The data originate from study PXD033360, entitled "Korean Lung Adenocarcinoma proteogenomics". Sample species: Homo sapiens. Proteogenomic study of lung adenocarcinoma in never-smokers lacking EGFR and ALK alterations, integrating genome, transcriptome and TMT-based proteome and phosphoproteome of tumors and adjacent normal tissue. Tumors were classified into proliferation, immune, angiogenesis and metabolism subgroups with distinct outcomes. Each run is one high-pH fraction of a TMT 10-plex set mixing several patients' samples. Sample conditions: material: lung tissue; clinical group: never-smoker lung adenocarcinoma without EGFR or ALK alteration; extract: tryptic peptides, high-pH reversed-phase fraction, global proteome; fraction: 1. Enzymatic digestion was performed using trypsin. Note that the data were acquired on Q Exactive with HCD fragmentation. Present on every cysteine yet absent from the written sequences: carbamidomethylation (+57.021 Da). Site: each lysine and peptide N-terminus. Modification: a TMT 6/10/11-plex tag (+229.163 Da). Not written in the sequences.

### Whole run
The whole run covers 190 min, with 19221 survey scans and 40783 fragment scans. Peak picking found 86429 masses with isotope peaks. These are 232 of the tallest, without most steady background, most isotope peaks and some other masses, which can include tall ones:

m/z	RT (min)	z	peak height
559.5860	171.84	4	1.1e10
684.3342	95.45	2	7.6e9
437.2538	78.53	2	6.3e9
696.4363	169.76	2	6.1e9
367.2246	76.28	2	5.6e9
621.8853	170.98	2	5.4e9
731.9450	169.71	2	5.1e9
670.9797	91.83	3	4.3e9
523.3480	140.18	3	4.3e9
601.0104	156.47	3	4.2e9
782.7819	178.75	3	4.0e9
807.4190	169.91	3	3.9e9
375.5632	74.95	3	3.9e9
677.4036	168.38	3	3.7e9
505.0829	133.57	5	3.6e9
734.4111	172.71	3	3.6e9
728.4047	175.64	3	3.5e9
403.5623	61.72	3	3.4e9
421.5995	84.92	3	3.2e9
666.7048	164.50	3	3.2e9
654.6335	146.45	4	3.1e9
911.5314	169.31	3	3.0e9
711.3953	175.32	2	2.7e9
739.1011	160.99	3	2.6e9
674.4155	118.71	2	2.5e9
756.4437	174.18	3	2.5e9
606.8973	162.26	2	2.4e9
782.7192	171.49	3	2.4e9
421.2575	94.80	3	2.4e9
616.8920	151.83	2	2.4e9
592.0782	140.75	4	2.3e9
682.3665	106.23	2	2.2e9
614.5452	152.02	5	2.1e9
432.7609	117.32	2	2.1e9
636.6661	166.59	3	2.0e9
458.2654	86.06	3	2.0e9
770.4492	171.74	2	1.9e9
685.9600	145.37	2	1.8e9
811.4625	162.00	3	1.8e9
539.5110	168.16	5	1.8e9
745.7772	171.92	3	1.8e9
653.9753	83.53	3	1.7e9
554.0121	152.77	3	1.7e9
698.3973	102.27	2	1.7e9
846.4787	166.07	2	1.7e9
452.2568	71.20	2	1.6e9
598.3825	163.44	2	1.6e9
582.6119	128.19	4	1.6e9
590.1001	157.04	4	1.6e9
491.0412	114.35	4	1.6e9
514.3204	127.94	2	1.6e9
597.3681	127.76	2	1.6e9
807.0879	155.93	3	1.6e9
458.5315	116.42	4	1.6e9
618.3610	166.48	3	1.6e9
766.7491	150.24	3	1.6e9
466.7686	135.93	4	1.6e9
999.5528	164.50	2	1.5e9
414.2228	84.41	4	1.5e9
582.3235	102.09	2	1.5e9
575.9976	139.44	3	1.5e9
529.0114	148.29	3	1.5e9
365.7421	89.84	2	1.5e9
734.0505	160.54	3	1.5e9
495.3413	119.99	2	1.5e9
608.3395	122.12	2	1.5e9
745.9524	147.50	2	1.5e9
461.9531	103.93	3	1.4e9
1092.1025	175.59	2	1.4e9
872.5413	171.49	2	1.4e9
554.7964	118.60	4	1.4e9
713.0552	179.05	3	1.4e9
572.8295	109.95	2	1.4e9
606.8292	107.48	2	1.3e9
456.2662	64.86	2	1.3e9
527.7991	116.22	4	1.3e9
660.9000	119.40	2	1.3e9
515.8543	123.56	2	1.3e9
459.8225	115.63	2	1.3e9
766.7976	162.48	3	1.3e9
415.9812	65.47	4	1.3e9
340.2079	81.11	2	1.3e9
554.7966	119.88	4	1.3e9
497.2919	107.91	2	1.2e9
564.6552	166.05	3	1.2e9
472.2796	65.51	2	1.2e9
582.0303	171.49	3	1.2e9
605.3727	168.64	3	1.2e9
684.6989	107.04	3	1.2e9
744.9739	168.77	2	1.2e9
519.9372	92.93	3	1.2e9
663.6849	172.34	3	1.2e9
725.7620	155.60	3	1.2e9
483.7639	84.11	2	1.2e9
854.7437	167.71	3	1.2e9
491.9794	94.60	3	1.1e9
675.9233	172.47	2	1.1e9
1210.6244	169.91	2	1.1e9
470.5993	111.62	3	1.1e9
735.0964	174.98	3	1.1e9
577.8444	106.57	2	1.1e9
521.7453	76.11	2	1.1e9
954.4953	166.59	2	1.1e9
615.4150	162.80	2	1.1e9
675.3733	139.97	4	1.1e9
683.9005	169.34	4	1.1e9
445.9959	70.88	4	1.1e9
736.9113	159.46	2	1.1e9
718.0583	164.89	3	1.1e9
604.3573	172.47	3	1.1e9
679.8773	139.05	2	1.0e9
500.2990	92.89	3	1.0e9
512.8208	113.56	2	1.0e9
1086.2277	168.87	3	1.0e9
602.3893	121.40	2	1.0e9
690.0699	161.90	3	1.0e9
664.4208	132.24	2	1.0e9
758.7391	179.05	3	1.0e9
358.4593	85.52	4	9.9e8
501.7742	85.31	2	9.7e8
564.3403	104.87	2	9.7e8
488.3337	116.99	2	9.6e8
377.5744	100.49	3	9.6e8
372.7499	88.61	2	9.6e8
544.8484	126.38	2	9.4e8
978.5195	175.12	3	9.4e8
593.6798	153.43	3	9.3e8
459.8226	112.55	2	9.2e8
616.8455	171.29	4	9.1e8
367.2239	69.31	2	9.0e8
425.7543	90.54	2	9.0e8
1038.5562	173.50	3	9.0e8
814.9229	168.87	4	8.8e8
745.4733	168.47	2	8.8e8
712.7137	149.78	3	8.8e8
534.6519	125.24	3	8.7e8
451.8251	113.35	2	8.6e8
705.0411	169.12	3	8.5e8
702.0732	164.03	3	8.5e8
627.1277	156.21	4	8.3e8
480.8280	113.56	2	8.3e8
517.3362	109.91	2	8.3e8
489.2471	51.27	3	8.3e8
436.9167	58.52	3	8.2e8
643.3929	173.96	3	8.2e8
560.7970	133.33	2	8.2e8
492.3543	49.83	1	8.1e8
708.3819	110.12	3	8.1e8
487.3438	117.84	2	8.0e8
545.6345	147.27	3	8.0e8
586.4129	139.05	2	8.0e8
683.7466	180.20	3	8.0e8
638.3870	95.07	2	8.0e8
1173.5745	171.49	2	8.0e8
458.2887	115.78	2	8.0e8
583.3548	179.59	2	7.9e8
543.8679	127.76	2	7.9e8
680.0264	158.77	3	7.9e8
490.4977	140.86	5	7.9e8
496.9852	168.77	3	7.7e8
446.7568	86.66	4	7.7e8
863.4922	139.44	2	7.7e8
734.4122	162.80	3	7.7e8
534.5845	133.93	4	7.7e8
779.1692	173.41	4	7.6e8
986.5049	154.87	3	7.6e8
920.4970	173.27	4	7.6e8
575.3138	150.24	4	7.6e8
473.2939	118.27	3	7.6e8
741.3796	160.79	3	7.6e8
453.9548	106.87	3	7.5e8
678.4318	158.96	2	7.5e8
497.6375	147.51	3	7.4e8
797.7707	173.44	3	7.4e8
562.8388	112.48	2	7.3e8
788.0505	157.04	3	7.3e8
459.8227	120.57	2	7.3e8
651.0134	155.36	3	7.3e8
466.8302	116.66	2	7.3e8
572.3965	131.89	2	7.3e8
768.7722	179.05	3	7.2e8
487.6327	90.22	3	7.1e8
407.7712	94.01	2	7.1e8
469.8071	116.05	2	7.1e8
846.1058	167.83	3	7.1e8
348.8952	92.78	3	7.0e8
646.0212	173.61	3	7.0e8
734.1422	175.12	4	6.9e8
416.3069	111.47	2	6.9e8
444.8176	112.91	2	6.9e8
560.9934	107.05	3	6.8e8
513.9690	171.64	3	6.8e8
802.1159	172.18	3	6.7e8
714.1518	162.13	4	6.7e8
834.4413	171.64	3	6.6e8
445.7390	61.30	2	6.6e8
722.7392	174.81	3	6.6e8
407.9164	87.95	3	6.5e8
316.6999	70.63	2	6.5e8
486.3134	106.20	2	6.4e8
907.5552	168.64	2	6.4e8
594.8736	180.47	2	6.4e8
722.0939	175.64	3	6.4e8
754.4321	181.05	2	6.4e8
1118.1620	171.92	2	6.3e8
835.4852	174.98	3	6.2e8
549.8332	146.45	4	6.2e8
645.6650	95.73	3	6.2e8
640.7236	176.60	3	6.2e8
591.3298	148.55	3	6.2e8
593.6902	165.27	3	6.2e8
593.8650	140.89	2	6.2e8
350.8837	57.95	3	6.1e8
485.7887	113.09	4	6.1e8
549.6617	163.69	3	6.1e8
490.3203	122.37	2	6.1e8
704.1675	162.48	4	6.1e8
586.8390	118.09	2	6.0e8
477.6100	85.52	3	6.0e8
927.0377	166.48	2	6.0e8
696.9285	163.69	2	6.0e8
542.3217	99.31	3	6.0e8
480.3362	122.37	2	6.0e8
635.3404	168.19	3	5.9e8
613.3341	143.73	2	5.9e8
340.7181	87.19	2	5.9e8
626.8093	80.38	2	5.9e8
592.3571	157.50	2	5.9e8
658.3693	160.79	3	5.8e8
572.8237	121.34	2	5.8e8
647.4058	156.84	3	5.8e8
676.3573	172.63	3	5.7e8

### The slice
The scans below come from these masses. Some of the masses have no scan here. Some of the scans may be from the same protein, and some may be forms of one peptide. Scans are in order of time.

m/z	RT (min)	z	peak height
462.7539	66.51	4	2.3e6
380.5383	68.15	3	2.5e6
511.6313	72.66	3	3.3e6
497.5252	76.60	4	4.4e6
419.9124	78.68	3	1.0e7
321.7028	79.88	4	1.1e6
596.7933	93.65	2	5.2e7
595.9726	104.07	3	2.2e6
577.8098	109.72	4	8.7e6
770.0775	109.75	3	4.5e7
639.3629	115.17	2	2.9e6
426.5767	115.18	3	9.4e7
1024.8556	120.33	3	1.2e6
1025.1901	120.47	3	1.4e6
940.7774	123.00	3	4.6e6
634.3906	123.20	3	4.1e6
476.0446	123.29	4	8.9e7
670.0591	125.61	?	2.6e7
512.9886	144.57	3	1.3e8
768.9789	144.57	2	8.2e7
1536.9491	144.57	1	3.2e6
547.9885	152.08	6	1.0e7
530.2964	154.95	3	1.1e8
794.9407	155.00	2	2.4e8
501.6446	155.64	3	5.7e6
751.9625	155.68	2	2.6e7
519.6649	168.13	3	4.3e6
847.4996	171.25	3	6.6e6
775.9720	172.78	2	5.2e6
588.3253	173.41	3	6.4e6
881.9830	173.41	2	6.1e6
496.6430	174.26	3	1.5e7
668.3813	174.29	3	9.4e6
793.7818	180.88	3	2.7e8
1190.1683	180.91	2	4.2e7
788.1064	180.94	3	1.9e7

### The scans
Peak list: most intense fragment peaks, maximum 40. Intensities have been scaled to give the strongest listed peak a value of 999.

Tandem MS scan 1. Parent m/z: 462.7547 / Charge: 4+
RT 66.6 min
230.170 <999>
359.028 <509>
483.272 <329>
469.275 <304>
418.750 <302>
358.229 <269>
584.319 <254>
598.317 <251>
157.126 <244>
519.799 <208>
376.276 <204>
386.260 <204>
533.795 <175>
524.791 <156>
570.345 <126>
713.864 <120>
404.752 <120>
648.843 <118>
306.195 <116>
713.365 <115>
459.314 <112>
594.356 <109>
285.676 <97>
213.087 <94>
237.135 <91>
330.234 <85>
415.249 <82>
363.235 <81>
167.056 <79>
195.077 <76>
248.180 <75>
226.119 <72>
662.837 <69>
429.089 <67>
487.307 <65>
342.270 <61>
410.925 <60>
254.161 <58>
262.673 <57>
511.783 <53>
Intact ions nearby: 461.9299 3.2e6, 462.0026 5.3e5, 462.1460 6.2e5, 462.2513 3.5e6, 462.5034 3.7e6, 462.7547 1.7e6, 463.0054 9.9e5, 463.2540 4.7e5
Candidate sequences: {"QPRPQETEEM[Oxidation]K isolated at M+1": "90%"}
Assignments: 230.170 (tag ion), 483.272 (b6^2), 418.750 (b5^2), 358.229 (b1), 598.317 (b8^2), 376.276 (y1), 533.795 (b7^2), 524.791 (b7-H2O^2), 306.195 (b3^2), 459.314 (y2-CH4SO), 594.356 (b3-NH3), 330.234 (a1), 662.837 (b9^2)

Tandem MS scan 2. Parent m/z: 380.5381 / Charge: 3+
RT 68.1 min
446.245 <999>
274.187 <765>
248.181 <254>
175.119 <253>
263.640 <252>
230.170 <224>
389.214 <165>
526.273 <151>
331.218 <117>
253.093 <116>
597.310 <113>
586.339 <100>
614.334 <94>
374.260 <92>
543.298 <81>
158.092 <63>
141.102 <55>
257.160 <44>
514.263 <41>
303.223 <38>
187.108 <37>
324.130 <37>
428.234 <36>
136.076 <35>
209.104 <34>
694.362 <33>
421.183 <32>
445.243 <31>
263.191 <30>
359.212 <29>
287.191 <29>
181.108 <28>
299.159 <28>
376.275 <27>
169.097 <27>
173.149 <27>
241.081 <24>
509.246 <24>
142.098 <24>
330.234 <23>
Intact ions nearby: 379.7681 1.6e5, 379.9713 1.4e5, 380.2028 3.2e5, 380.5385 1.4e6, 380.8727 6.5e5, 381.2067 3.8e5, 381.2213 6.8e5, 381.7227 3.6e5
Candidate sequences: {"TDPAHDVR": "99%"}
Assignments: 446.245 (b2), 274.187 (y2), 175.119 (y1), 263.640 (y4^2), 230.170 (tag ion), 389.214 (y3), 526.273 (y4), 331.218 (b1), 253.093 (internal-HD), 597.310 (y5), 586.339 (a4), 614.334 (b4), 543.298 (b3), 158.092 (y1-NH3), 141.102 (internal-PA-CO), 257.160 (y2-NH3), 303.223 (a1), 324.130 (internal-AHD), 428.234 (b2-H2O), 209.104 (internal-AH), 694.362 (y6), 421.183 (internal-DPAH), 181.108 (internal-AH-CO), 299.159 (y5^2), 169.097 (internal-PA), 509.246 (y4-NH3)

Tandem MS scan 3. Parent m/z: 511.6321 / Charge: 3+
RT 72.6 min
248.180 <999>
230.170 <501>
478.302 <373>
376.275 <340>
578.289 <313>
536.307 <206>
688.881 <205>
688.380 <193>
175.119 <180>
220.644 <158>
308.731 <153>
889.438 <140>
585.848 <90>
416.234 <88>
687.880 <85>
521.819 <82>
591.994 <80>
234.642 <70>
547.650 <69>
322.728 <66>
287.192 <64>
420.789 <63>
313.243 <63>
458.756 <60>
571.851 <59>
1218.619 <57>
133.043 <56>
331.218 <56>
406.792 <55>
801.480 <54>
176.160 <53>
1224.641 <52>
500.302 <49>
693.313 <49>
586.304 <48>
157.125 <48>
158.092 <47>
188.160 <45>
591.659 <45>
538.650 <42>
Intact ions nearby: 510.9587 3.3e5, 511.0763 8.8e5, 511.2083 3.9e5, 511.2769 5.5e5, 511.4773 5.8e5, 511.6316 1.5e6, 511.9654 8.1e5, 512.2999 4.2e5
Candidate sequences: {"GKPVDSQTSR": "99%"}
Assignments: 230.170 (tag ion), 478.302 (b5^2), 578.289 (y5), 175.119 (y1), 889.438 (y8), 585.848 (b7^2), 416.234 (y9^3), 521.819 (b6^2), 322.728 (b2^2), 287.192 (b1), 420.789 (b4^2), 693.313 (y6), 158.092 (y1-NH3)

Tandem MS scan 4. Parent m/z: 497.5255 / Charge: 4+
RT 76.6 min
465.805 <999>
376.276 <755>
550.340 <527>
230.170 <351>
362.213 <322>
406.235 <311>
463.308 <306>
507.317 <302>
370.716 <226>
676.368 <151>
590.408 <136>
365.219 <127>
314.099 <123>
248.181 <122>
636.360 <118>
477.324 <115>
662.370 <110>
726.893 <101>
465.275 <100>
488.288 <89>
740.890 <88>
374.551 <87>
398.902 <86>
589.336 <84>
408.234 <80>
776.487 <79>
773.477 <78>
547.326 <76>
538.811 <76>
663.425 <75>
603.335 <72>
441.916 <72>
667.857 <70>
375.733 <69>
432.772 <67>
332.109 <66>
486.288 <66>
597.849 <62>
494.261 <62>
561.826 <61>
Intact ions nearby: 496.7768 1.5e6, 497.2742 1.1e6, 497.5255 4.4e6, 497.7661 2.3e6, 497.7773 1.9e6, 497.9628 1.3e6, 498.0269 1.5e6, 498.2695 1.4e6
Candidate sequences: {"RQPRPQETEEMK": "99%"}
Assignments: 376.276 (y1), 230.170 (tag ion), 507.317 (y2), 676.368 (b9^2), 636.360 (y3), 488.288 (b6-NH3^2), 740.890 (b10^2), 374.551 (b7^3), 408.234 (b8^3), 603.335 (b8-NH3^2), 667.857 (b9-NH3^2), 375.733 (b4-NH3^2), 432.772 (b5^2), 494.261 (b10^3)

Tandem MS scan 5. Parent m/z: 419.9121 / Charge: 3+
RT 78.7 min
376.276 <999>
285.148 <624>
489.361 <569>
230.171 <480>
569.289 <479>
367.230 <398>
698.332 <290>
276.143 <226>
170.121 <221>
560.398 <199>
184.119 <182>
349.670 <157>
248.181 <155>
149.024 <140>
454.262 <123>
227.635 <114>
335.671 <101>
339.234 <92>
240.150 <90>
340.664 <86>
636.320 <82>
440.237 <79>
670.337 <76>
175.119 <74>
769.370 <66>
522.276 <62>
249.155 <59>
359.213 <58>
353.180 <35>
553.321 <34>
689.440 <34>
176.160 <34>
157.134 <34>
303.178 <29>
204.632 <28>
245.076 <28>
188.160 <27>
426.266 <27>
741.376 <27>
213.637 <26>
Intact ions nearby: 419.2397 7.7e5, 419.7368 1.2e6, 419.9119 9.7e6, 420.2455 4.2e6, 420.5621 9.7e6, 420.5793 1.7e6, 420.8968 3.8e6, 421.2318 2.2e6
Candidate sequences: {"HSDEALK": "99%"}
Assignments: 376.276 (y1), 285.148 (b3^2), 489.361 (y2), 230.171 (tag ion), 569.289 (b3), 367.230 (b1), 698.332 (b4), 276.143 (b3-H2O^2), 560.398 (y3), 184.119 (b1^2), 349.670 (b4^2), 454.262 (b2), 227.635 (b2^2), 339.234 (a1), 340.664 (b4-H2O^2), 670.337 (a4), 769.370 (b5), 689.440 (y4), 245.076 (internal-DE), 426.266 (a2), 741.376 (a5)

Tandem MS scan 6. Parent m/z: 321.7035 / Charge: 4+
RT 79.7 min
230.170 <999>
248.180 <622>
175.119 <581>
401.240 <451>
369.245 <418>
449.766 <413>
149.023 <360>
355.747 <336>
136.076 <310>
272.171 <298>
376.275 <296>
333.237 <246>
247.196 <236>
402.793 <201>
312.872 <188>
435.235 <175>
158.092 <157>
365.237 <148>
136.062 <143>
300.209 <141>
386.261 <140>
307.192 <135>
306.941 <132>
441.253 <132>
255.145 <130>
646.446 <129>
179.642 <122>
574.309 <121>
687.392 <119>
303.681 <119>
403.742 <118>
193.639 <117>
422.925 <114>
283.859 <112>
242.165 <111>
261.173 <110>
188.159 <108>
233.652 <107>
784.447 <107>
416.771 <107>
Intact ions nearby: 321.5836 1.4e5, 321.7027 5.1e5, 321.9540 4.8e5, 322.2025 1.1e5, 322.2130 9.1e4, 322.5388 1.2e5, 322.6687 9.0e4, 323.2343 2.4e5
Candidate sequences: {"RPPLRYPR": "99%"}
Assignments: 230.170 (tag ion), 175.119 (y1), 401.240 (y6^2), 449.766 (y7^2), 136.076 (imm(Y)), 272.171 (y2), 435.235 (y3), 158.092 (y1-NH3), 441.253 (y7-NH3^2), 255.145 (y2-NH3), 574.309 (y4-NH3), 687.392 (y5-NH3), 193.639 (b1^2), 283.859 (b5^3), 242.165 (b2^2), 233.652 (b2-NH3^2), 784.447 (y6-NH3), 416.771 (b5-NH3^2)

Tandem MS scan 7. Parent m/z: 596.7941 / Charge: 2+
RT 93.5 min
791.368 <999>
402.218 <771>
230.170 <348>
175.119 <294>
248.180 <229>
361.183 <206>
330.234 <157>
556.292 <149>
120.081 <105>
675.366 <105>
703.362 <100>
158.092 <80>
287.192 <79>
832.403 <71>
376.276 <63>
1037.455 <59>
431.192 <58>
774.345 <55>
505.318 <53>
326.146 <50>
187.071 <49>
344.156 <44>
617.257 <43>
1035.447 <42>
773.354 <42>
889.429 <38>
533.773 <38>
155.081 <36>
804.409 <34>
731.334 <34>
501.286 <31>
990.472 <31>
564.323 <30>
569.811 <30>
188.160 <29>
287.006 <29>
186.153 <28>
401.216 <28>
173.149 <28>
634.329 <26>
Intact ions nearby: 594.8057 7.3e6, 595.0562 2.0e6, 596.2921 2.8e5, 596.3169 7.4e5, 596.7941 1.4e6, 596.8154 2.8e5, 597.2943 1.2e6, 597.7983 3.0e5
Candidate sequences: {"GDPGFEGER": "99%"}
Assignments: 791.368 (y7), 402.218 (b2), 230.170 (tag ion), 175.119 (y1), 361.183 (y3), 556.292 (b4), 120.081 (imm(F)), 675.366 (a5), 703.362 (b5), 158.092 (y1-NH3), 287.192 (b1), 832.403 (b6), 431.192 (internal-PGFE), 774.345 (y7-NH3), 187.071 (internal-EG), 344.156 (y3-NH3), 617.257 (internal-PGFEGE), 773.354 (y7-H2O), 889.429 (b7), 155.081 (internal-PG), 804.409 (a6)

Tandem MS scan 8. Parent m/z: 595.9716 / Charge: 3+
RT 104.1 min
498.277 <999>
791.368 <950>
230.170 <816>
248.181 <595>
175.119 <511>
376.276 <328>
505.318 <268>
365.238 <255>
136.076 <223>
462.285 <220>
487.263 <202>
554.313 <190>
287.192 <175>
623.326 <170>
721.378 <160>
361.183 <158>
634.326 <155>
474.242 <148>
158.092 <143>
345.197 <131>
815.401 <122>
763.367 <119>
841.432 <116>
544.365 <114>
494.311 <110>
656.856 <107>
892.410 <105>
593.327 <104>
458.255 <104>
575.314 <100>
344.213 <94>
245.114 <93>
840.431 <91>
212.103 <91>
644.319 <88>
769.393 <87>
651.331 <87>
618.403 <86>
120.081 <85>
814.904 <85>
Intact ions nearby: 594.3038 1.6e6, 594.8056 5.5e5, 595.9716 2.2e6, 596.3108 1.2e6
Candidate sequences: {"GPP[Oxidation]GLRGDPGFEGER": "35%"}
Assignments: 498.277 (b8^2), 791.368 (y7), 230.170 (tag ion), 175.119 (y1), 554.313 (b4), 287.192 (b1), 361.183 (y3), 158.092 (y1-NH3), 575.314 (b10^2), 120.081 (imm(F))

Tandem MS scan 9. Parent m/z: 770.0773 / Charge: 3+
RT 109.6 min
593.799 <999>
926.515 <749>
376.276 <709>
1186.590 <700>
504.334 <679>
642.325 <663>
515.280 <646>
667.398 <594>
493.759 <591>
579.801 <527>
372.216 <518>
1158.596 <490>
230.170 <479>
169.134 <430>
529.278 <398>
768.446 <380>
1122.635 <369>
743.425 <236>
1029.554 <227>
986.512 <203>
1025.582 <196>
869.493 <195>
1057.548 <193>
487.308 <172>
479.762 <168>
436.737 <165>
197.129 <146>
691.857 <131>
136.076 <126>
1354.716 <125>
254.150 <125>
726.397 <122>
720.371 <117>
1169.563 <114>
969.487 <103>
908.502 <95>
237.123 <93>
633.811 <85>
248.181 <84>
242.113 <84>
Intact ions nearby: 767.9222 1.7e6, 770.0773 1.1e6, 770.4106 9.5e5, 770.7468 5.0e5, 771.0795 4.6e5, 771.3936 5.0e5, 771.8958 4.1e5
Candidate sequences: {"LREDENAEPVGTTYQK": "99%"}
Assignments: 593.799 (b8^2), 926.515 (y6), 376.276 (y1), 1186.590 (b8), 504.334 (y2), 642.325 (b9^2), 667.398 (y3), 493.759 (b6^2), 372.216 (b4^2), 1158.596 (a8), 230.170 (tag ion), 169.134 (internal-PV-CO), 529.278 (b7^2), 768.446 (y4), 1122.635 (y8), 743.425 (b4), 1029.554 (a7), 986.512 (b6), 1025.582 (y7), 869.493 (y5), 1057.548 (b7), 487.308 (y2-NH3), 436.737 (b5^2), 197.129 (internal-PV), 691.857 (b10^2), 136.076 (imm(Y)), 254.150 (internal-PVG), 726.397 (b4-NH3), 720.371 (b11^2), 1169.563 (b8-NH3), 969.487 (b6-NH3), 908.502 (y6-H2O), 633.811 (b9-NH3^2)

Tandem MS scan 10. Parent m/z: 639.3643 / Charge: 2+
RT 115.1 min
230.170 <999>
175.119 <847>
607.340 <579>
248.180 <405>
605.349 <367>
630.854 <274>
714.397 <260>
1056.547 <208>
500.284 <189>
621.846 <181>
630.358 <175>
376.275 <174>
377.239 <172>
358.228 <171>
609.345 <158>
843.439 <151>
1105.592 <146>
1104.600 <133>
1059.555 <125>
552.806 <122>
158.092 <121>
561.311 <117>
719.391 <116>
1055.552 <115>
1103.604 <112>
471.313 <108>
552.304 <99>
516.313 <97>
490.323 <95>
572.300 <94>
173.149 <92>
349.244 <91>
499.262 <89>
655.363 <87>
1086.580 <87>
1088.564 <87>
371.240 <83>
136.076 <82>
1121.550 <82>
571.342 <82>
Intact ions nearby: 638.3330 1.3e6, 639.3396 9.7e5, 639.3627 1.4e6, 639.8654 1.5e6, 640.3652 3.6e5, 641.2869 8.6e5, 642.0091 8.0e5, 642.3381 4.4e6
Candidate sequences: {"FIDNLRDR": "90%"}
Assignments: 230.170 (tag ion), 175.119 (y1), 605.349 (b3), 630.854 (precursor-NH3^2), 630.358 (precursor-H2O^2), 377.239 (b1), 1104.600 (b7 13C), 552.806 (b7^2 13C), 158.092 (y1-NH3), 719.391 (b4), 1103.604 (b7), 552.304 (b7^2), 490.323 (b2), 349.244 (a1), 499.262 (internal-DNLR), 655.363 (y5-H2O), 1086.580 (b7-NH3)

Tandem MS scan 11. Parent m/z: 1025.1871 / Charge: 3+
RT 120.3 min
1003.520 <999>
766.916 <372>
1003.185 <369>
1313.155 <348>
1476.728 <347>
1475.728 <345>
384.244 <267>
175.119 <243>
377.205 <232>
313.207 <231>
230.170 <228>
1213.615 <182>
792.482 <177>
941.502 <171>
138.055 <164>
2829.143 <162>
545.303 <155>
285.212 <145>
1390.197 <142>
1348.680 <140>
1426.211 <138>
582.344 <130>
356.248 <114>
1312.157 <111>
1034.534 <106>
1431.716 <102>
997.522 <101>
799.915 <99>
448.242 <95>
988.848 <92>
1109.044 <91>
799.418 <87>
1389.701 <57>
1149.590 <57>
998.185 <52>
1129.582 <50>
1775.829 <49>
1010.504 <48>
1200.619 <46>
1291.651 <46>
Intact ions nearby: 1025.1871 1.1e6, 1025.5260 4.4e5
Candidate sequences: {"M[Oxidation]APTPIPTRSPSDSSTASTPVAEQIER isolated at M+2": "90%"}
Assignments: 1003.520 (precursor-CH4SO^3 13C), 1003.185 (precursor-CH4SO^3), 1476.728 (y14 13C), 1475.728 (y14), 384.244 (b2-CH4SO), 175.119 (y1), 377.205 (b1), 230.170 (tag ion), 1213.615 (y23^2), 792.482 (b6-CH4SO), 941.502 (y8), 582.344 (b4-CH4SO), 448.242 (b2), 1129.582 (y10), 1200.619 (y11)

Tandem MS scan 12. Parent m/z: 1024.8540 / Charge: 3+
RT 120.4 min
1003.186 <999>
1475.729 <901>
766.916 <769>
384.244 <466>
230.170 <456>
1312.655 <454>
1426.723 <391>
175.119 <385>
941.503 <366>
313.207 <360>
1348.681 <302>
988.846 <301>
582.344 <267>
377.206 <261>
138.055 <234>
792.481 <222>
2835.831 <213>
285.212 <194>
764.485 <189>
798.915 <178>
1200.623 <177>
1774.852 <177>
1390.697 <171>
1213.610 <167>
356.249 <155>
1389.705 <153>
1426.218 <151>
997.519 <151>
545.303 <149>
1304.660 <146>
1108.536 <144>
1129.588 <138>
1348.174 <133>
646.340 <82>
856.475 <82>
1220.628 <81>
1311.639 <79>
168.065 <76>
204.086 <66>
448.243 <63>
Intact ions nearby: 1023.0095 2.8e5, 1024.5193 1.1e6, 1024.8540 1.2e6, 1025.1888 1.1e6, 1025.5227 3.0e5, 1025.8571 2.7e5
Candidate sequences: {"M[Oxidation]APTPIPTRSPSDSSTASTPVAEQIER isolated at M+1": "90%"}
Assignments: 1003.186 (precursor-CH4SO^3), 1475.729 (y14), 384.244 (b2-CH4SO), 230.170 (tag ion), 1312.655 (y25^2), 175.119 (y1), 941.503 (y8), 1348.681 (y26^2 13C), 582.344 (b4-CH4SO), 377.206 (b1), 792.481 (b6-CH4SO), 798.915 (b13^2), 1200.623 (y11), 1774.852 (y17), 1213.610 (y23^2), 545.303 (b3), 1108.536 (y21^2), 1129.588 (y10), 1348.174 (y26^2), 646.340 (b4), 856.475 (b6), 448.243 (b2)

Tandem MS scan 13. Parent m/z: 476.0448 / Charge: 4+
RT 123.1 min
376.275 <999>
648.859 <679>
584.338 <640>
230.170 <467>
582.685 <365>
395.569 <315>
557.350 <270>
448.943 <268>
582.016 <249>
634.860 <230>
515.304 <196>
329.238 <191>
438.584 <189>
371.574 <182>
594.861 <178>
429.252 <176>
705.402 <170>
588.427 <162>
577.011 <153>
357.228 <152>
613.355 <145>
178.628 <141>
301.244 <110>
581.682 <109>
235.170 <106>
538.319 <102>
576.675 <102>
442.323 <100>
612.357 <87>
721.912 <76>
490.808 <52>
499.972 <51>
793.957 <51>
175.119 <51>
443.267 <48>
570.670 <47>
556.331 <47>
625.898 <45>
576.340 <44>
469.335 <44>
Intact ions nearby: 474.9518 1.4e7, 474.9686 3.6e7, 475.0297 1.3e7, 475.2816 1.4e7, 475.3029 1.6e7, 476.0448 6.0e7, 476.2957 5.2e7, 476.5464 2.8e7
Candidate sequences: {"VIDRLSRDELVK": "99%"}
Assignments: 376.275 (y1), 648.859 (b9-NH3^2), 584.338 (b8-NH3^2), 230.170 (tag ion), 395.569 (b8^3), 557.350 (b3), 448.943 (y9^3), 329.238 (b1), 438.584 (b9^3), 594.861 (y8^2), 705.402 (b10-NH3^2), 588.427 (y3), 357.228 (b4^2), 301.244 (a1), 538.319 (y7^2), 442.323 (b2), 721.912 (y10-NH3^2)

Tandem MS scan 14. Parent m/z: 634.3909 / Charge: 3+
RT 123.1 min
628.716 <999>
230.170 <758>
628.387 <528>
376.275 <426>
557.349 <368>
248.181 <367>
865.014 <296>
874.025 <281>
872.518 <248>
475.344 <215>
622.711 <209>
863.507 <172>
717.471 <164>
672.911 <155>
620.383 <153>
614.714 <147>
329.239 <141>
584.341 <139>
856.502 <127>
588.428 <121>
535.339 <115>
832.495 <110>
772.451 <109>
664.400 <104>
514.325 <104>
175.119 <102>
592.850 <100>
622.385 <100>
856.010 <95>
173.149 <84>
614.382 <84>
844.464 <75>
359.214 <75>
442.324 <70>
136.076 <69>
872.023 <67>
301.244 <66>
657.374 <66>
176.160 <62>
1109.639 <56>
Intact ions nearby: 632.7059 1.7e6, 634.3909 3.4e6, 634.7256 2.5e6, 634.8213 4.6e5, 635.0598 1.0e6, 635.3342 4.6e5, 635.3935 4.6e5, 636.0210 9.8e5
The same neutral mass as scan 13, in a different charge state and at about the same time. Shared peaks include that scan's b1, b2, b3, y1 and y3.
Candidate sequences: {"VIDRLSRDELVK": "99%"}
Assignments: 628.716 (precursor-NH3^3), 230.170 (tag ion), 628.387 (precursor-H2O^3), 376.275 (y1), 557.349 (b3), 475.344 (y2), 717.471 (y4), 672.911 (y9^2), 329.239 (b1), 584.341 (b8-NH3^2), 588.428 (y3), 535.339 (b7^2), 832.495 (y5), 664.400 (y9-NH3^2), 592.850 (b8^2), 442.324 (b2), 301.244 (a1), 657.374 (b9^2)

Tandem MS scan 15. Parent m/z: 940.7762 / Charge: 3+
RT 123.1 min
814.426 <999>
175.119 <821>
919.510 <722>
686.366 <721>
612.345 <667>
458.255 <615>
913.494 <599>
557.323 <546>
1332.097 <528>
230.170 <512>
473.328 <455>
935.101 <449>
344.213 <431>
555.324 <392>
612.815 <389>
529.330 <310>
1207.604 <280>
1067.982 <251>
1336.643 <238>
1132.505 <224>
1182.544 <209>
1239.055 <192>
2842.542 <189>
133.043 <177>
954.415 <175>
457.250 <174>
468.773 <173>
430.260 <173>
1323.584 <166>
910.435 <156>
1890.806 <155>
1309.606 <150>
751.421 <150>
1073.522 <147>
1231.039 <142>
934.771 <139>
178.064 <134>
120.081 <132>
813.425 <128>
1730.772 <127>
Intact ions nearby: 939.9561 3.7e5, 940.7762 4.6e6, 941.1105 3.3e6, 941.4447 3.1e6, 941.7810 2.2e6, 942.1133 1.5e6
Candidate sequences: {"NNVEQVCCSFECQPARGPP[Oxidation]GLR": "65%"}
Assignments: 814.426 (b5), 175.119 (y1), 919.510 (y9-NH3), 686.366 (b4), 612.345 (y6), 458.255 (b2), 913.494 (b6), 557.323 (b3), 230.170 (tag ion), 935.101 (precursor-NH3^3), 344.213 (b1), 555.324 (y5), 612.815 (y11^2), 529.330 (a3), 1207.604 (y11-NH3), 1067.982 (y18^2), 1336.643 (y12-NH3), 1132.505 (y19^2), 1239.055 (y21^2), 133.043 (imm(C(cam))), 954.415 (y16^2), 468.773 (y9^2), 430.260 (a2), 1890.806 (y16-NH3), 751.421 (y7-NH3), 1073.522 (b7), 934.771 (precursor-H2O^3), 120.081 (imm(F)), 1730.772 (y15-NH3)

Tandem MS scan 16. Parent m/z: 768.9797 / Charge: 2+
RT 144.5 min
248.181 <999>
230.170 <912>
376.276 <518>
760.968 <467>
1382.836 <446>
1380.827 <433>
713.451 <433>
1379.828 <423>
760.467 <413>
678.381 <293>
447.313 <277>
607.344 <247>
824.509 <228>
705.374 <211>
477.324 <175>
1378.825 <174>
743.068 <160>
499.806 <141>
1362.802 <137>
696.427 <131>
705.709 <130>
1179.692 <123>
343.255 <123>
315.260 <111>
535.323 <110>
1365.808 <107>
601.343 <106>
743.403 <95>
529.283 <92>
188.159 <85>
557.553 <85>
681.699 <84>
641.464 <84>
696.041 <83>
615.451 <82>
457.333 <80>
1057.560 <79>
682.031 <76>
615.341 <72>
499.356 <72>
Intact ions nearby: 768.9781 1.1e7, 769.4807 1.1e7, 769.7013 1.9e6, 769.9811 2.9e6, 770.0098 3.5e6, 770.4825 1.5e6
Candidate sequences: {"IRVDFSITK": "99%"}
Assignments: 230.170 (tag ion), 376.276 (y1), 760.968 (precursor-NH3^2 13C), 713.451 (b4), 760.467 (precursor-NH3^2), 824.509 (y5), 477.324 (y2), 696.427 (b4-NH3), 343.255 (b1), 315.260 (a1), 499.356 (b2)

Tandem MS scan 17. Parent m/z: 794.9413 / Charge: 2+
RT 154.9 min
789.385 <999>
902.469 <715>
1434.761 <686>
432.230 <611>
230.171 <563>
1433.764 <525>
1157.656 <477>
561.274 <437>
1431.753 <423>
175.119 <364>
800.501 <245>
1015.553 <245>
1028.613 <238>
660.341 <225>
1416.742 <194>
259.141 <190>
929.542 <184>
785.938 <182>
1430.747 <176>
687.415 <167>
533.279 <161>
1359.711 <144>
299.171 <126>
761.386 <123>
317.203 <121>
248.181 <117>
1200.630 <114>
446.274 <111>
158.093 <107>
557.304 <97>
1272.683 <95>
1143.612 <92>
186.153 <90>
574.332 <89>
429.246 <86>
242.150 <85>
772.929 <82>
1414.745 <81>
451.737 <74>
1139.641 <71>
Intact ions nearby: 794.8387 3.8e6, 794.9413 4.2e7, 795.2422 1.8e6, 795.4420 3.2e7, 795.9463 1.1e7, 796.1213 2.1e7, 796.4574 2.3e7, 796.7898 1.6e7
Candidate sequences: {"SDEVEIIQGLTR": "99%"}
Assignments: 789.385 (b5), 902.469 (b6), 432.230 (b2), 230.171 (tag ion), 1157.656 (y10), 561.274 (b3), 175.119 (y1), 800.501 (y7), 1015.553 (b7), 1028.613 (y9), 660.341 (b4), 259.141 (y2-NH3), 929.542 (y8), 785.938 (precursor-H2O^2), 687.415 (y6), 533.279 (a3), 299.171 (internal-IQG), 761.386 (a5), 317.203 (b1), 1200.630 (b9), 446.274 (y4), 158.093 (y1-NH3), 557.304 (y5-NH3), 1272.683 (y11), 1143.612 (b8), 574.332 (y5), 429.246 (y4-NH3), 242.150 (internal-IQ), 1139.641 (y10-H2O)

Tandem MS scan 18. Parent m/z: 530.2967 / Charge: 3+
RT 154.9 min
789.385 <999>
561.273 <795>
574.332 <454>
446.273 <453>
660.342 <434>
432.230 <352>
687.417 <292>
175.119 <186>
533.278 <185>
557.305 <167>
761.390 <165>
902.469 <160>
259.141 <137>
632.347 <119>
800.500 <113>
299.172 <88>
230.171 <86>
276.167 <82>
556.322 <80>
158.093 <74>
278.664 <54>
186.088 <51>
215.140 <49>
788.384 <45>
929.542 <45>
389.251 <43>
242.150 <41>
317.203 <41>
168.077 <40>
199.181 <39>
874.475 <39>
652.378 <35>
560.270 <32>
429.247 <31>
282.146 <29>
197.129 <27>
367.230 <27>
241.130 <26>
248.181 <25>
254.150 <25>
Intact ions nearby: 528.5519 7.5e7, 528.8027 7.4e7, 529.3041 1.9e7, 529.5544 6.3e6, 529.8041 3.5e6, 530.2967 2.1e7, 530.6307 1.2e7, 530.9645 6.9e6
The same neutral mass as scan 17, at another charge and at about the same time. Recurring here: that scan's b5, b6, y1, y4, y5, y6, y7 and y8.
Candidate sequences: {"SDEVEIIQGLTR": "99%"}
Assignments: 789.385 (b5), 561.273 (b3), 574.332 (y5), 446.273 (y4), 660.342 (b4), 432.230 (b2), 687.417 (y6), 175.119 (y1), 533.278 (a3), 557.305 (y5-NH3), 761.390 (a5), 902.469 (b6), 259.141 (y2-NH3), 632.347 (a4), 800.500 (y7), 299.172 (internal-IQG), 230.171 (tag ion), 276.167 (y2), 556.322 (y5-H2O), 158.093 (y1-NH3), 278.664 (y5-H2O^2), 186.088 (internal-QG), 215.140 (internal-LT), 929.542 (y8), 389.251 (y3), 242.150 (internal-IQ), 317.203 (b1), 874.475 (a6), 429.247 (y4-NH3), 197.129 (internal-LT-H2O)

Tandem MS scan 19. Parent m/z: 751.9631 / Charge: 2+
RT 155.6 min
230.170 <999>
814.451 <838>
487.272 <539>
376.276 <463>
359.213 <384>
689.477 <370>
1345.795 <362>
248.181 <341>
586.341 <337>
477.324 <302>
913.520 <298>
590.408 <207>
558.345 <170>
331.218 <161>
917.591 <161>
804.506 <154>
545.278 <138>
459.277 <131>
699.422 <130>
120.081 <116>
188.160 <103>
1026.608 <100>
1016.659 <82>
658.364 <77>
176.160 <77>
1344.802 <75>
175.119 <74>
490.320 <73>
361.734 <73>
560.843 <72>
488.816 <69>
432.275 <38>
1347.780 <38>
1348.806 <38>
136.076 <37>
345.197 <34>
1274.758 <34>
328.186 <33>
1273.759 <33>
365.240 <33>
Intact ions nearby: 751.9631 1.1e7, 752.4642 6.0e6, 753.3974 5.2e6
Candidate sequences: {"EQVLDVLTK": "99%"}
Assignments: 230.170 (tag ion), 814.451 (b5), 487.272 (b2), 376.276 (y1), 359.213 (b1), 689.477 (y4), 586.341 (b3), 477.324 (y2), 913.520 (b6), 590.408 (y3), 558.345 (a3), 331.218 (a1), 917.591 (y6), 804.506 (y5), 459.277 (a2), 699.422 (b4), 1026.608 (b7), 1016.659 (y7), 328.186 (internal-VLD)

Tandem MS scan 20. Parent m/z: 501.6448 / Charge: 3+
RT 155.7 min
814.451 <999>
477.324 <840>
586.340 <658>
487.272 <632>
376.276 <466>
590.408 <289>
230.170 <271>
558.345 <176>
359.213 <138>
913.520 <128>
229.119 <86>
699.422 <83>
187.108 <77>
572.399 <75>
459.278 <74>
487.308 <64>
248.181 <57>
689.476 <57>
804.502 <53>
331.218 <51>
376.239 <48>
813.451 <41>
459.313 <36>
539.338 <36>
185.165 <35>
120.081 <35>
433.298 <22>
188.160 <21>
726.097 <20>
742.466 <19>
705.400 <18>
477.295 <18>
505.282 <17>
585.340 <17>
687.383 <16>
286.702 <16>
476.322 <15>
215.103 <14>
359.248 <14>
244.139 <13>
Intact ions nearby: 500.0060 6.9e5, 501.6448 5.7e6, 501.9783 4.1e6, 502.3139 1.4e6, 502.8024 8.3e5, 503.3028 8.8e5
Same neutral mass as scan 19, in a different charge state and at about the same time. Recurring here: that scan's b4, b5, b6, y1, y2, y3, y4 and y5.
Candidate sequences: {"EQVLDVLTK": "99%"}
Assignments: 814.451 (b5), 477.324 (y2), 586.340 (b3), 487.272 (b2), 376.276 (y1), 590.408 (y3), 230.170 (tag ion), 558.345 (a3), 359.213 (b1), 913.520 (b6), 229.119 (internal-LD), 699.422 (b4), 187.108 (internal-DV-CO), 572.399 (y3-H2O), 459.278 (a2), 689.476 (y4), 804.502 (y5), 331.218 (a1), 459.313 (y2-H2O), 286.702 (y3-H2O^2), 215.103 (internal-DV), 359.248 (y1-NH3)

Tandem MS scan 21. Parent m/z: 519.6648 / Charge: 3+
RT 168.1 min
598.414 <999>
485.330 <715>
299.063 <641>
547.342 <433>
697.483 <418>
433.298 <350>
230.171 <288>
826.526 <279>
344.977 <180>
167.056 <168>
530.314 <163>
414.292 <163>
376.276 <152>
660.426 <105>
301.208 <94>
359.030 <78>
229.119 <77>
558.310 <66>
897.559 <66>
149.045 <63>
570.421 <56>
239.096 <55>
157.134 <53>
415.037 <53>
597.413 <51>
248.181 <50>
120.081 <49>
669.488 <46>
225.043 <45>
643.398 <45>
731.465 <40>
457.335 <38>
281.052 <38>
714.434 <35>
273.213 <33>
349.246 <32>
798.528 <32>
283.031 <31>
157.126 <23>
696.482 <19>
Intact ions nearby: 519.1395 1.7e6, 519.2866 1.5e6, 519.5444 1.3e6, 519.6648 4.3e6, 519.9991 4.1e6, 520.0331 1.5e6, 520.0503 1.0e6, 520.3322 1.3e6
Candidate sequences: {"ALAIVEALNGK": "99%"}
Assignments: 598.414 (b4), 485.330 (b3), 547.342 (y3), 697.483 (b5), 433.298 (y2), 230.171 (tag ion), 826.526 (b6), 530.314 (y3-NH3), 414.292 (b2), 376.276 (y1), 660.426 (y4), 301.208 (b1), 229.119 (internal-VE), 897.559 (b7), 570.421 (a4), 669.488 (a5), 643.398 (y4-NH3), 731.465 (y5), 457.335 (a3), 714.434 (y5-NH3), 273.213 (a1), 798.528 (a6)

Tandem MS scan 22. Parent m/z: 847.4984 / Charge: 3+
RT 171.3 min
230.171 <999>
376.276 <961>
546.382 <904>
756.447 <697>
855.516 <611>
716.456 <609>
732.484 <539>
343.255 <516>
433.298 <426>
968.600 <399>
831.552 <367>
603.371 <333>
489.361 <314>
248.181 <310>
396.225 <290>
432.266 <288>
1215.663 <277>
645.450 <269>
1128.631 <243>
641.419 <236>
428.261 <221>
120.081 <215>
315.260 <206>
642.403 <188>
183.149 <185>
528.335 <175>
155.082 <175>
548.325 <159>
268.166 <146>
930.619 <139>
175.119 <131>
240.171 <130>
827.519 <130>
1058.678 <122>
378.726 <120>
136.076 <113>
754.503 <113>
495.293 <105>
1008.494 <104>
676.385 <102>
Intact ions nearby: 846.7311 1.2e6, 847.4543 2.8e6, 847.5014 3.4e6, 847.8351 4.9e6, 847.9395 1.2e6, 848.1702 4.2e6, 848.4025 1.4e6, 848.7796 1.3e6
Candidate sequences: {"TTPLNVLCSPGIQVVSVGIK": "99%"}
Assignments: 230.171 (tag ion), 376.276 (y1), 546.382 (y3), 756.447 (b5), 855.516 (b6), 732.484 (y5), 968.600 (b7), 831.552 (y6), 489.361 (y2), 396.225 (internal-PGIQ), 432.266 (b2), 1215.663 (b9), 645.450 (y4), 1128.631 (b8), 642.403 (b4), 155.082 (internal-PG), 268.166 (internal-PGI), 930.619 (y7), 827.519 (a6), 1058.678 (y8), 495.293 (internal-PGIQV)

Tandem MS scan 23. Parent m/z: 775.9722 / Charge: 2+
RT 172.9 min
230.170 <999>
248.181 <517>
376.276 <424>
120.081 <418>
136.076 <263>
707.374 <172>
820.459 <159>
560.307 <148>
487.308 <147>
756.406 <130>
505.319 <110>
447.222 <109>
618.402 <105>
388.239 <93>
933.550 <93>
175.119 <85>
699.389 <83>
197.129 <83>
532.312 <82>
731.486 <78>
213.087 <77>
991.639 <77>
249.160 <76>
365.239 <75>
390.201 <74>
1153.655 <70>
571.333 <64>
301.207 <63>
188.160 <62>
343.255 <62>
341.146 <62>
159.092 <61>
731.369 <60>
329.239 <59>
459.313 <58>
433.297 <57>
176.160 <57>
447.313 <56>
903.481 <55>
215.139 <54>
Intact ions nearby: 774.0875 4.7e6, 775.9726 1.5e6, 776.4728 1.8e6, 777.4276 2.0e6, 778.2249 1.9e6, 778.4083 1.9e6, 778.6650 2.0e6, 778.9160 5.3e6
Candidate sequences: {"CGIFLILEK": "99%"}
Assignments: 230.170 (tag ion), 376.276 (y1), 120.081 (imm(F)), 707.374 (b4), 820.459 (b5), 560.307 (b3), 487.308 (y2-H2O), 505.319 (y2), 447.222 (b2), 618.402 (y3), 933.550 (b6), 532.312 (a3), 731.486 (y4), 991.639 (y6), 390.201 (b1)

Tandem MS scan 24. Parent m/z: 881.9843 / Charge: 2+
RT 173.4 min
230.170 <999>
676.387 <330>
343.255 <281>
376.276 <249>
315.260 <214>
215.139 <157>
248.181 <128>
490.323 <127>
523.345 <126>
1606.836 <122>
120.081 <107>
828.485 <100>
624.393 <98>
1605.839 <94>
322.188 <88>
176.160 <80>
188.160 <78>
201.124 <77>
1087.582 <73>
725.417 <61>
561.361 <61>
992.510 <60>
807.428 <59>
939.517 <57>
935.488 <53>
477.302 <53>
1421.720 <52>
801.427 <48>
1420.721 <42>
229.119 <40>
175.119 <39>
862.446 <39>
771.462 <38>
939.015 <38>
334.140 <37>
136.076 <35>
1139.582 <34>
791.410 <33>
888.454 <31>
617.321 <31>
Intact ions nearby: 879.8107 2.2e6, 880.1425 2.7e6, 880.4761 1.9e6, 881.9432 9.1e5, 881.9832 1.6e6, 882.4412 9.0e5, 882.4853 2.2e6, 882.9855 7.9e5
Candidate sequences: {"IFADMQGFTFK": "99%"}
Assignments: 230.170 (tag ion), 676.387 (b4), 343.255 (b1), 376.276 (y1), 315.260 (a1), 490.323 (b2), 523.345 (y2), 120.081 (imm(F)), 828.485 (y5), 624.393 (y3), 1087.582 (y7), 561.361 (b3), 992.510 (b7), 807.428 (b5), 939.517 (y6-NH3), 935.488 (b6), 1421.720 (y10 13C), 1420.721 (y10), 771.462 (y4), 334.140 (internal-FAD), 1139.582 (b8)

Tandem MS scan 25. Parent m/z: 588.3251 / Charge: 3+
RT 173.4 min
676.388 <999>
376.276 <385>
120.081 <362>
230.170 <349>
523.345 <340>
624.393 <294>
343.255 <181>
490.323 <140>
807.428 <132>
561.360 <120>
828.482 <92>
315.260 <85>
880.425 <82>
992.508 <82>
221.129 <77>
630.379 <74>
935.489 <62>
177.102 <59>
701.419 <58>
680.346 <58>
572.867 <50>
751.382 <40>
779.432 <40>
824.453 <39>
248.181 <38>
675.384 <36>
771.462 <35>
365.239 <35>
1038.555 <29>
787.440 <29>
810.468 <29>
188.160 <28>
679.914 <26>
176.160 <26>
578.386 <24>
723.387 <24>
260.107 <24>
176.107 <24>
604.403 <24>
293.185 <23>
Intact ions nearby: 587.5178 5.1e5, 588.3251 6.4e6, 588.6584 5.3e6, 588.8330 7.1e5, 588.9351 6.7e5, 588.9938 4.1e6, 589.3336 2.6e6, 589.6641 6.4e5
The same neutral mass as scan 24, at another charge and at about the same time. Recurring here: that scan's b5, b6, b7, y1, y2, y3, y4 and y5.
Candidate sequences: {"IFADMQGFTFK": "99%"}
Assignments: 676.388 (b4), 376.276 (y1), 120.081 (imm(F)), 230.170 (tag ion), 523.345 (y2), 624.393 (y3), 343.255 (b1), 490.323 (b2), 807.428 (b5), 561.360 (b3), 828.482 (y5), 315.260 (a1), 992.508 (b7), 935.489 (b6), 779.432 (a5), 771.462 (y4), 810.468 (y5-H2O), 260.107 (internal-MQ)

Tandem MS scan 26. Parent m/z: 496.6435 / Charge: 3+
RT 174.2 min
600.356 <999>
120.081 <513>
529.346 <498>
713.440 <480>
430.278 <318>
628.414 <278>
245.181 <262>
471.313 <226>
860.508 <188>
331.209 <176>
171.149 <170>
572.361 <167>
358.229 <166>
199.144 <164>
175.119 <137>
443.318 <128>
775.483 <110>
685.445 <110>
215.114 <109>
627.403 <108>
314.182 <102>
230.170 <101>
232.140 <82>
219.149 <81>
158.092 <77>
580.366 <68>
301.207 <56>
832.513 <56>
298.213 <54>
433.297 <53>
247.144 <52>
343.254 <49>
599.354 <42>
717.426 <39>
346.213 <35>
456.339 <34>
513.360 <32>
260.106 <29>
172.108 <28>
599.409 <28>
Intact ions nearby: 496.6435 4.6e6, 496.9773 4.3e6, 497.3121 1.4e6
Candidate sequences: {"AGIEIFVVVVGR": "99%"}
Assignments: 600.356 (b4), 120.081 (imm(F)), 529.346 (y5), 713.440 (b5), 430.278 (y4), 628.414 (y6), 471.313 (b3), 860.508 (b6), 331.209 (y3), 171.149 (internal-VV-CO), 572.361 (a4), 358.229 (b2), 199.144 (internal-VV), 175.119 (y1), 443.318 (a3), 775.483 (y7), 685.445 (a5), 215.114 (y2-NH3), 314.182 (y3-NH3), 230.170 (tag ion), 232.140 (y2), 219.149 (internal-FV-CO), 158.092 (y1-NH3), 301.207 (b1), 832.513 (a6), 298.213 (internal-VVV), 247.144 (internal-FV), 346.213 (internal-FVV)

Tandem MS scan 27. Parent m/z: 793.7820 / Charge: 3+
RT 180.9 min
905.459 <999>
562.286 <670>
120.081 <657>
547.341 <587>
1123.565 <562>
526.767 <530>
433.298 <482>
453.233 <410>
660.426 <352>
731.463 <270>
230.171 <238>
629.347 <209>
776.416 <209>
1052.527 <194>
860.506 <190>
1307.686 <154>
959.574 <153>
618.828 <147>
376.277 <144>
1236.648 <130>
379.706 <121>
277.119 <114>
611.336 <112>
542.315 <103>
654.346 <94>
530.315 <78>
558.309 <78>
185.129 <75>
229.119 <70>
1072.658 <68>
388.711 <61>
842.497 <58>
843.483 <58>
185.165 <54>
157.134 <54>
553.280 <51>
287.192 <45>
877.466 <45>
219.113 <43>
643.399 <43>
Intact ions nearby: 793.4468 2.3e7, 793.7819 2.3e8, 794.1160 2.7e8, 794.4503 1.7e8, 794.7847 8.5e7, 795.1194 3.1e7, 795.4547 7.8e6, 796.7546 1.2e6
Compared with scan 21, the neutral mass is about 822.35 Da heavier. Shared peaks include scan 21's y1, y2, y3, y4 and y5. Shifted by that mass: that scan's b1 to 1123.565 (b9 here), b2 to 1236.648 (b10 here), b3 to 1307.686 (b11 here).
Candidate sequences: {"GPGTSFEFALAIVEALNGK": "99%"}
Assignments: 905.459 (b7), 120.081 (imm(F)), 547.341 (y3), 1123.565 (b9), 433.298 (y2), 660.426 (y4), 731.463 (y5), 230.171 (tag ion), 629.347 (b5), 776.416 (b6), 1052.527 (b8), 860.506 (y6), 1307.686 (b11), 959.574 (y7), 376.277 (y1), 1236.648 (b10), 277.119 (internal-FE), 611.336 (b5-H2O), 542.315 (b4), 530.315 (y3-NH3), 185.129 (internal-AL), 229.119 (internal-VE), 1072.658 (y8), 842.497 (y6-H2O), 843.483 (y6-NH3), 157.134 (internal-AL-CO), 287.192 (b1), 877.466 (a7), 219.113 (internal-FA), 643.399 (y4-NH3)

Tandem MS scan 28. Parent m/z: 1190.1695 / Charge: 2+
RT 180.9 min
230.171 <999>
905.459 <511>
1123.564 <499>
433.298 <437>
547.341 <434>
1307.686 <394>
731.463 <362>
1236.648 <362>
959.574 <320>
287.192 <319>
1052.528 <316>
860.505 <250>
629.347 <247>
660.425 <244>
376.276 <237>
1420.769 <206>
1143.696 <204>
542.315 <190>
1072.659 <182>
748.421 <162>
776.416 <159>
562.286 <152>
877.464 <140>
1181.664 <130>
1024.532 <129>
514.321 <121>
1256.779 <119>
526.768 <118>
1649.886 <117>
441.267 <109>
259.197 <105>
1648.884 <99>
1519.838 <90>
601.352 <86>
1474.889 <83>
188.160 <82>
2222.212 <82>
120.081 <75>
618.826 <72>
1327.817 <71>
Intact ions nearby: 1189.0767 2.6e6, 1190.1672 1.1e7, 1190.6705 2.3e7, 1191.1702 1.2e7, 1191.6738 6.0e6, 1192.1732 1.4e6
The same neutral mass as scan 27, at another charge and at about the same time. Shared peaks include scan 27's y1, y2, y3, y4, y5, y6, y7 and y8.
Candidate sequences: {"GPGTSFEFALAIVEALNGK": "99%"}
Assignments: 230.171 (tag ion), 905.459 (b7), 1123.564 (b9), 433.298 (y2), 547.341 (y3), 1307.686 (b11), 731.463 (y5), 1236.648 (b10), 959.574 (y7), 287.192 (b1), 1052.528 (b8), 860.505 (y6), 629.347 (b5), 660.425 (y4), 376.276 (y1), 1420.769 (b12), 1143.696 (y9), 542.315 (b4), 1072.659 (y8), 748.421 (a6), 776.416 (b6), 877.464 (a7), 1181.664 (precursor-NH3^2), 1024.532 (a8), 514.321 (a4), 1256.779 (y10), 1649.886 (b14 13C), 441.267 (b3), 259.197 (a1), 1648.884 (b14), 1519.838 (b13), 601.352 (a5), 1474.889 (y12), 120.081 (imm(F)), 1327.817 (y11)

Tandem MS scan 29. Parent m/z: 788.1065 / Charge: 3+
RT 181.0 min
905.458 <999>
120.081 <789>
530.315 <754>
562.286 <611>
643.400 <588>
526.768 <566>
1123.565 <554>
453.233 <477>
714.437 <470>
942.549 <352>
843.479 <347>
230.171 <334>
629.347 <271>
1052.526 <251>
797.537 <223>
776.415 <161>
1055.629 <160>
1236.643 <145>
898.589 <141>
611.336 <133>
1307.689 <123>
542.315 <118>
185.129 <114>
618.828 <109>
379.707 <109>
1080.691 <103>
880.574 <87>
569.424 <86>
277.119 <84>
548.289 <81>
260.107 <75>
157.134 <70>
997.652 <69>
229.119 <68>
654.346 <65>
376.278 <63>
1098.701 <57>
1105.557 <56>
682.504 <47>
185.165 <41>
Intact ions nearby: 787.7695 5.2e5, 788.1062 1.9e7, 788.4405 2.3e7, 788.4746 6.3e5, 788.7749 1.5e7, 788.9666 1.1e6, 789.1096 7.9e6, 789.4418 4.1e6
Relative to scan 27, the neutral mass is about 17.03 Da lighter. The peaks in common include that scan's b5, b6, b7, b8, b9, b10, b11 and y1. Shifted by that mass: that scan's y3 to 530.315, y4 to 643.400, y5 to 714.437, y6 to 843.479, y7 to 942.549.
Candidate sequences: {"GPGTSFEFALAIVEALN[Ammonia-loss]GK": "75%"}
Assignments: 905.458 (b7), 120.081 (imm(F)), 530.315 (y3), 643.400 (y4), 1123.565 (b9), 714.437 (y5), 942.549 (y7), 843.479 (y6), 230.171 (tag ion), 629.347 (b5), 1052.526 (b8), 776.415 (b6), 1055.629 (y8), 1236.643 (b10), 611.336 (b5-H2O), 1307.689 (b11), 542.315 (b4), 185.129 (internal-AL), 277.119 (internal-FE), 157.134 (internal-AL-CO), 229.119 (internal-VE), 376.278 (y1), 1105.557 (b9-H2O)

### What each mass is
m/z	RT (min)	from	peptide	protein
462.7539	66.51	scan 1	QPRPQETEEM[Oxidation]K isolated at M+1	TOR1AIP1
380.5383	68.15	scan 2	TDPAHDVR	COL6A1
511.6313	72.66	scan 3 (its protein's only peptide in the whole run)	GKPVDSQTSR	HBS1L (rests on one peptide)
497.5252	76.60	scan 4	RQPRPQETEEMK	TOR1AIP1
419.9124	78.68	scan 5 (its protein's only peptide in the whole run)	HSDEALK	TSPAN31 (rests on one peptide)
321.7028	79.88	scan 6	RPPLRYPR	TOR1AIP1
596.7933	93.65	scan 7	GDPGFEGER	COL6A1
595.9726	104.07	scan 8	GPP[Oxidation]GLRGDPGFEGER (only a guess)	COL6A1, if the peptide is right
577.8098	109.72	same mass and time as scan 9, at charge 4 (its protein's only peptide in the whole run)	LREDENAEPVGTTYQK	DBN1 (rests on one peptide)
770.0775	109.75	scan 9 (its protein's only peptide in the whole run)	LREDENAEPVGTTYQK	DBN1 (rests on one peptide)
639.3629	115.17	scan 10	FIDNLRDR	COL6A1 (or a close relative)
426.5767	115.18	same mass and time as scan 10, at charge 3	FIDNLRDR	COL6A1 (or a close relative)
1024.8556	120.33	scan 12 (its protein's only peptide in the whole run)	M[Oxidation]APTPIPTRSPSDSSTASTPVAEQIER isolated at M+1	DBN1 (rests on one peptide)
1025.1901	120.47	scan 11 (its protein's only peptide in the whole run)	M[Oxidation]APTPIPTRSPSDSSTASTPVAEQIER isolated at M+2	DBN1 (rests on one peptide)
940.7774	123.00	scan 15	NNVEQVCCSFECQPARGPP[Oxidation]GLR (uncertain)	COL6A1, if the peptide is right
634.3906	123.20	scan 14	VIDRLSRDELVK	COL6A1
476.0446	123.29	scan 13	VIDRLSRDELVK	COL6A1
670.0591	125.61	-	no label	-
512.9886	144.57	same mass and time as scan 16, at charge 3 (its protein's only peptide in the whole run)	IRVDFSITK	TRA2B (rests on one peptide)
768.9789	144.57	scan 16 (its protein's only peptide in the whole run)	IRVDFSITK	TRA2B (rests on one peptide)
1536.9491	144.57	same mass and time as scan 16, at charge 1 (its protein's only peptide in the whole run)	IRVDFSITK	TRA2B (rests on one peptide)
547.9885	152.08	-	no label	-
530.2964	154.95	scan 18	SDEVEIIQGLTR	COL6A1
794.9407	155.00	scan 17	SDEVEIIQGLTR	COL6A1
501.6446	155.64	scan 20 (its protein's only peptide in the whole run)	EQVLDVLTK	NUDT12 (rests on one peptide)
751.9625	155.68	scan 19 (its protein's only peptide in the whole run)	EQVLDVLTK	NUDT12 (rests on one peptide)
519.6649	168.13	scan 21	ALAIVEALNGK	PARK7
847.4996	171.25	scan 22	TTPLNVLCSPGIQVVSVGIK	COL6A1
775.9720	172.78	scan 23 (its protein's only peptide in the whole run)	CGIFLILEK	PCID2 (rests on one peptide)
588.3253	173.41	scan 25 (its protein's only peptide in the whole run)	IFADMQGFTFK	MUC3A (or a close relative) (rests on one peptide)
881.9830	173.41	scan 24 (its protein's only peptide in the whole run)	IFADMQGFTFK	MUC3A (or a close relative) (rests on one peptide)
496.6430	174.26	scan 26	AGIEIFVVVVGR	COL6A1
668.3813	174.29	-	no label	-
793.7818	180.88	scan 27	GPGTSFEFALAIVEALNGK	PARK7
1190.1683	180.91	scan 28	GPGTSFEFALAIVEALNGK	PARK7
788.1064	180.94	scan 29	GPGTSFEFALAIVEALN[Ammonia-loss]GK (uncertain)	PARK7, if the peptide is right

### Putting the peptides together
- Scans 1, 4 and 6: 3 peptides of Torsin-1A-interacting protein 1 (TOR1AIP1, Q5JTV8). These scans cover residues 112-123 and 195-202 of its 583 residues.
- Scans 2, 7, 10, 13, 14, 17, 18, 22 and 26: 7 peptides of Collagen alpha-1(VI) chain (COL6A1, P12109). These scans cover residues 69-76, 94-105, 263-271, 641-652, 738-757, 865-872 and 965-976 of its 1028 residues. 1 of the peptides could also come from a close relative. Scans 8 and 15 may belong here too.
- Scans 9, 11 and 12: 2 peptides of Drebrin (DBN1, Q16643). These scans cover residues 150-165 and 328-354 of its 649 residues.
- Scans 21, 27 and 28: 2 peptides of Parkinson disease protein 7 (PARK7, Q99497). These scans cover residues 157-175 of its 189 residues. Scan 29 may belong here too.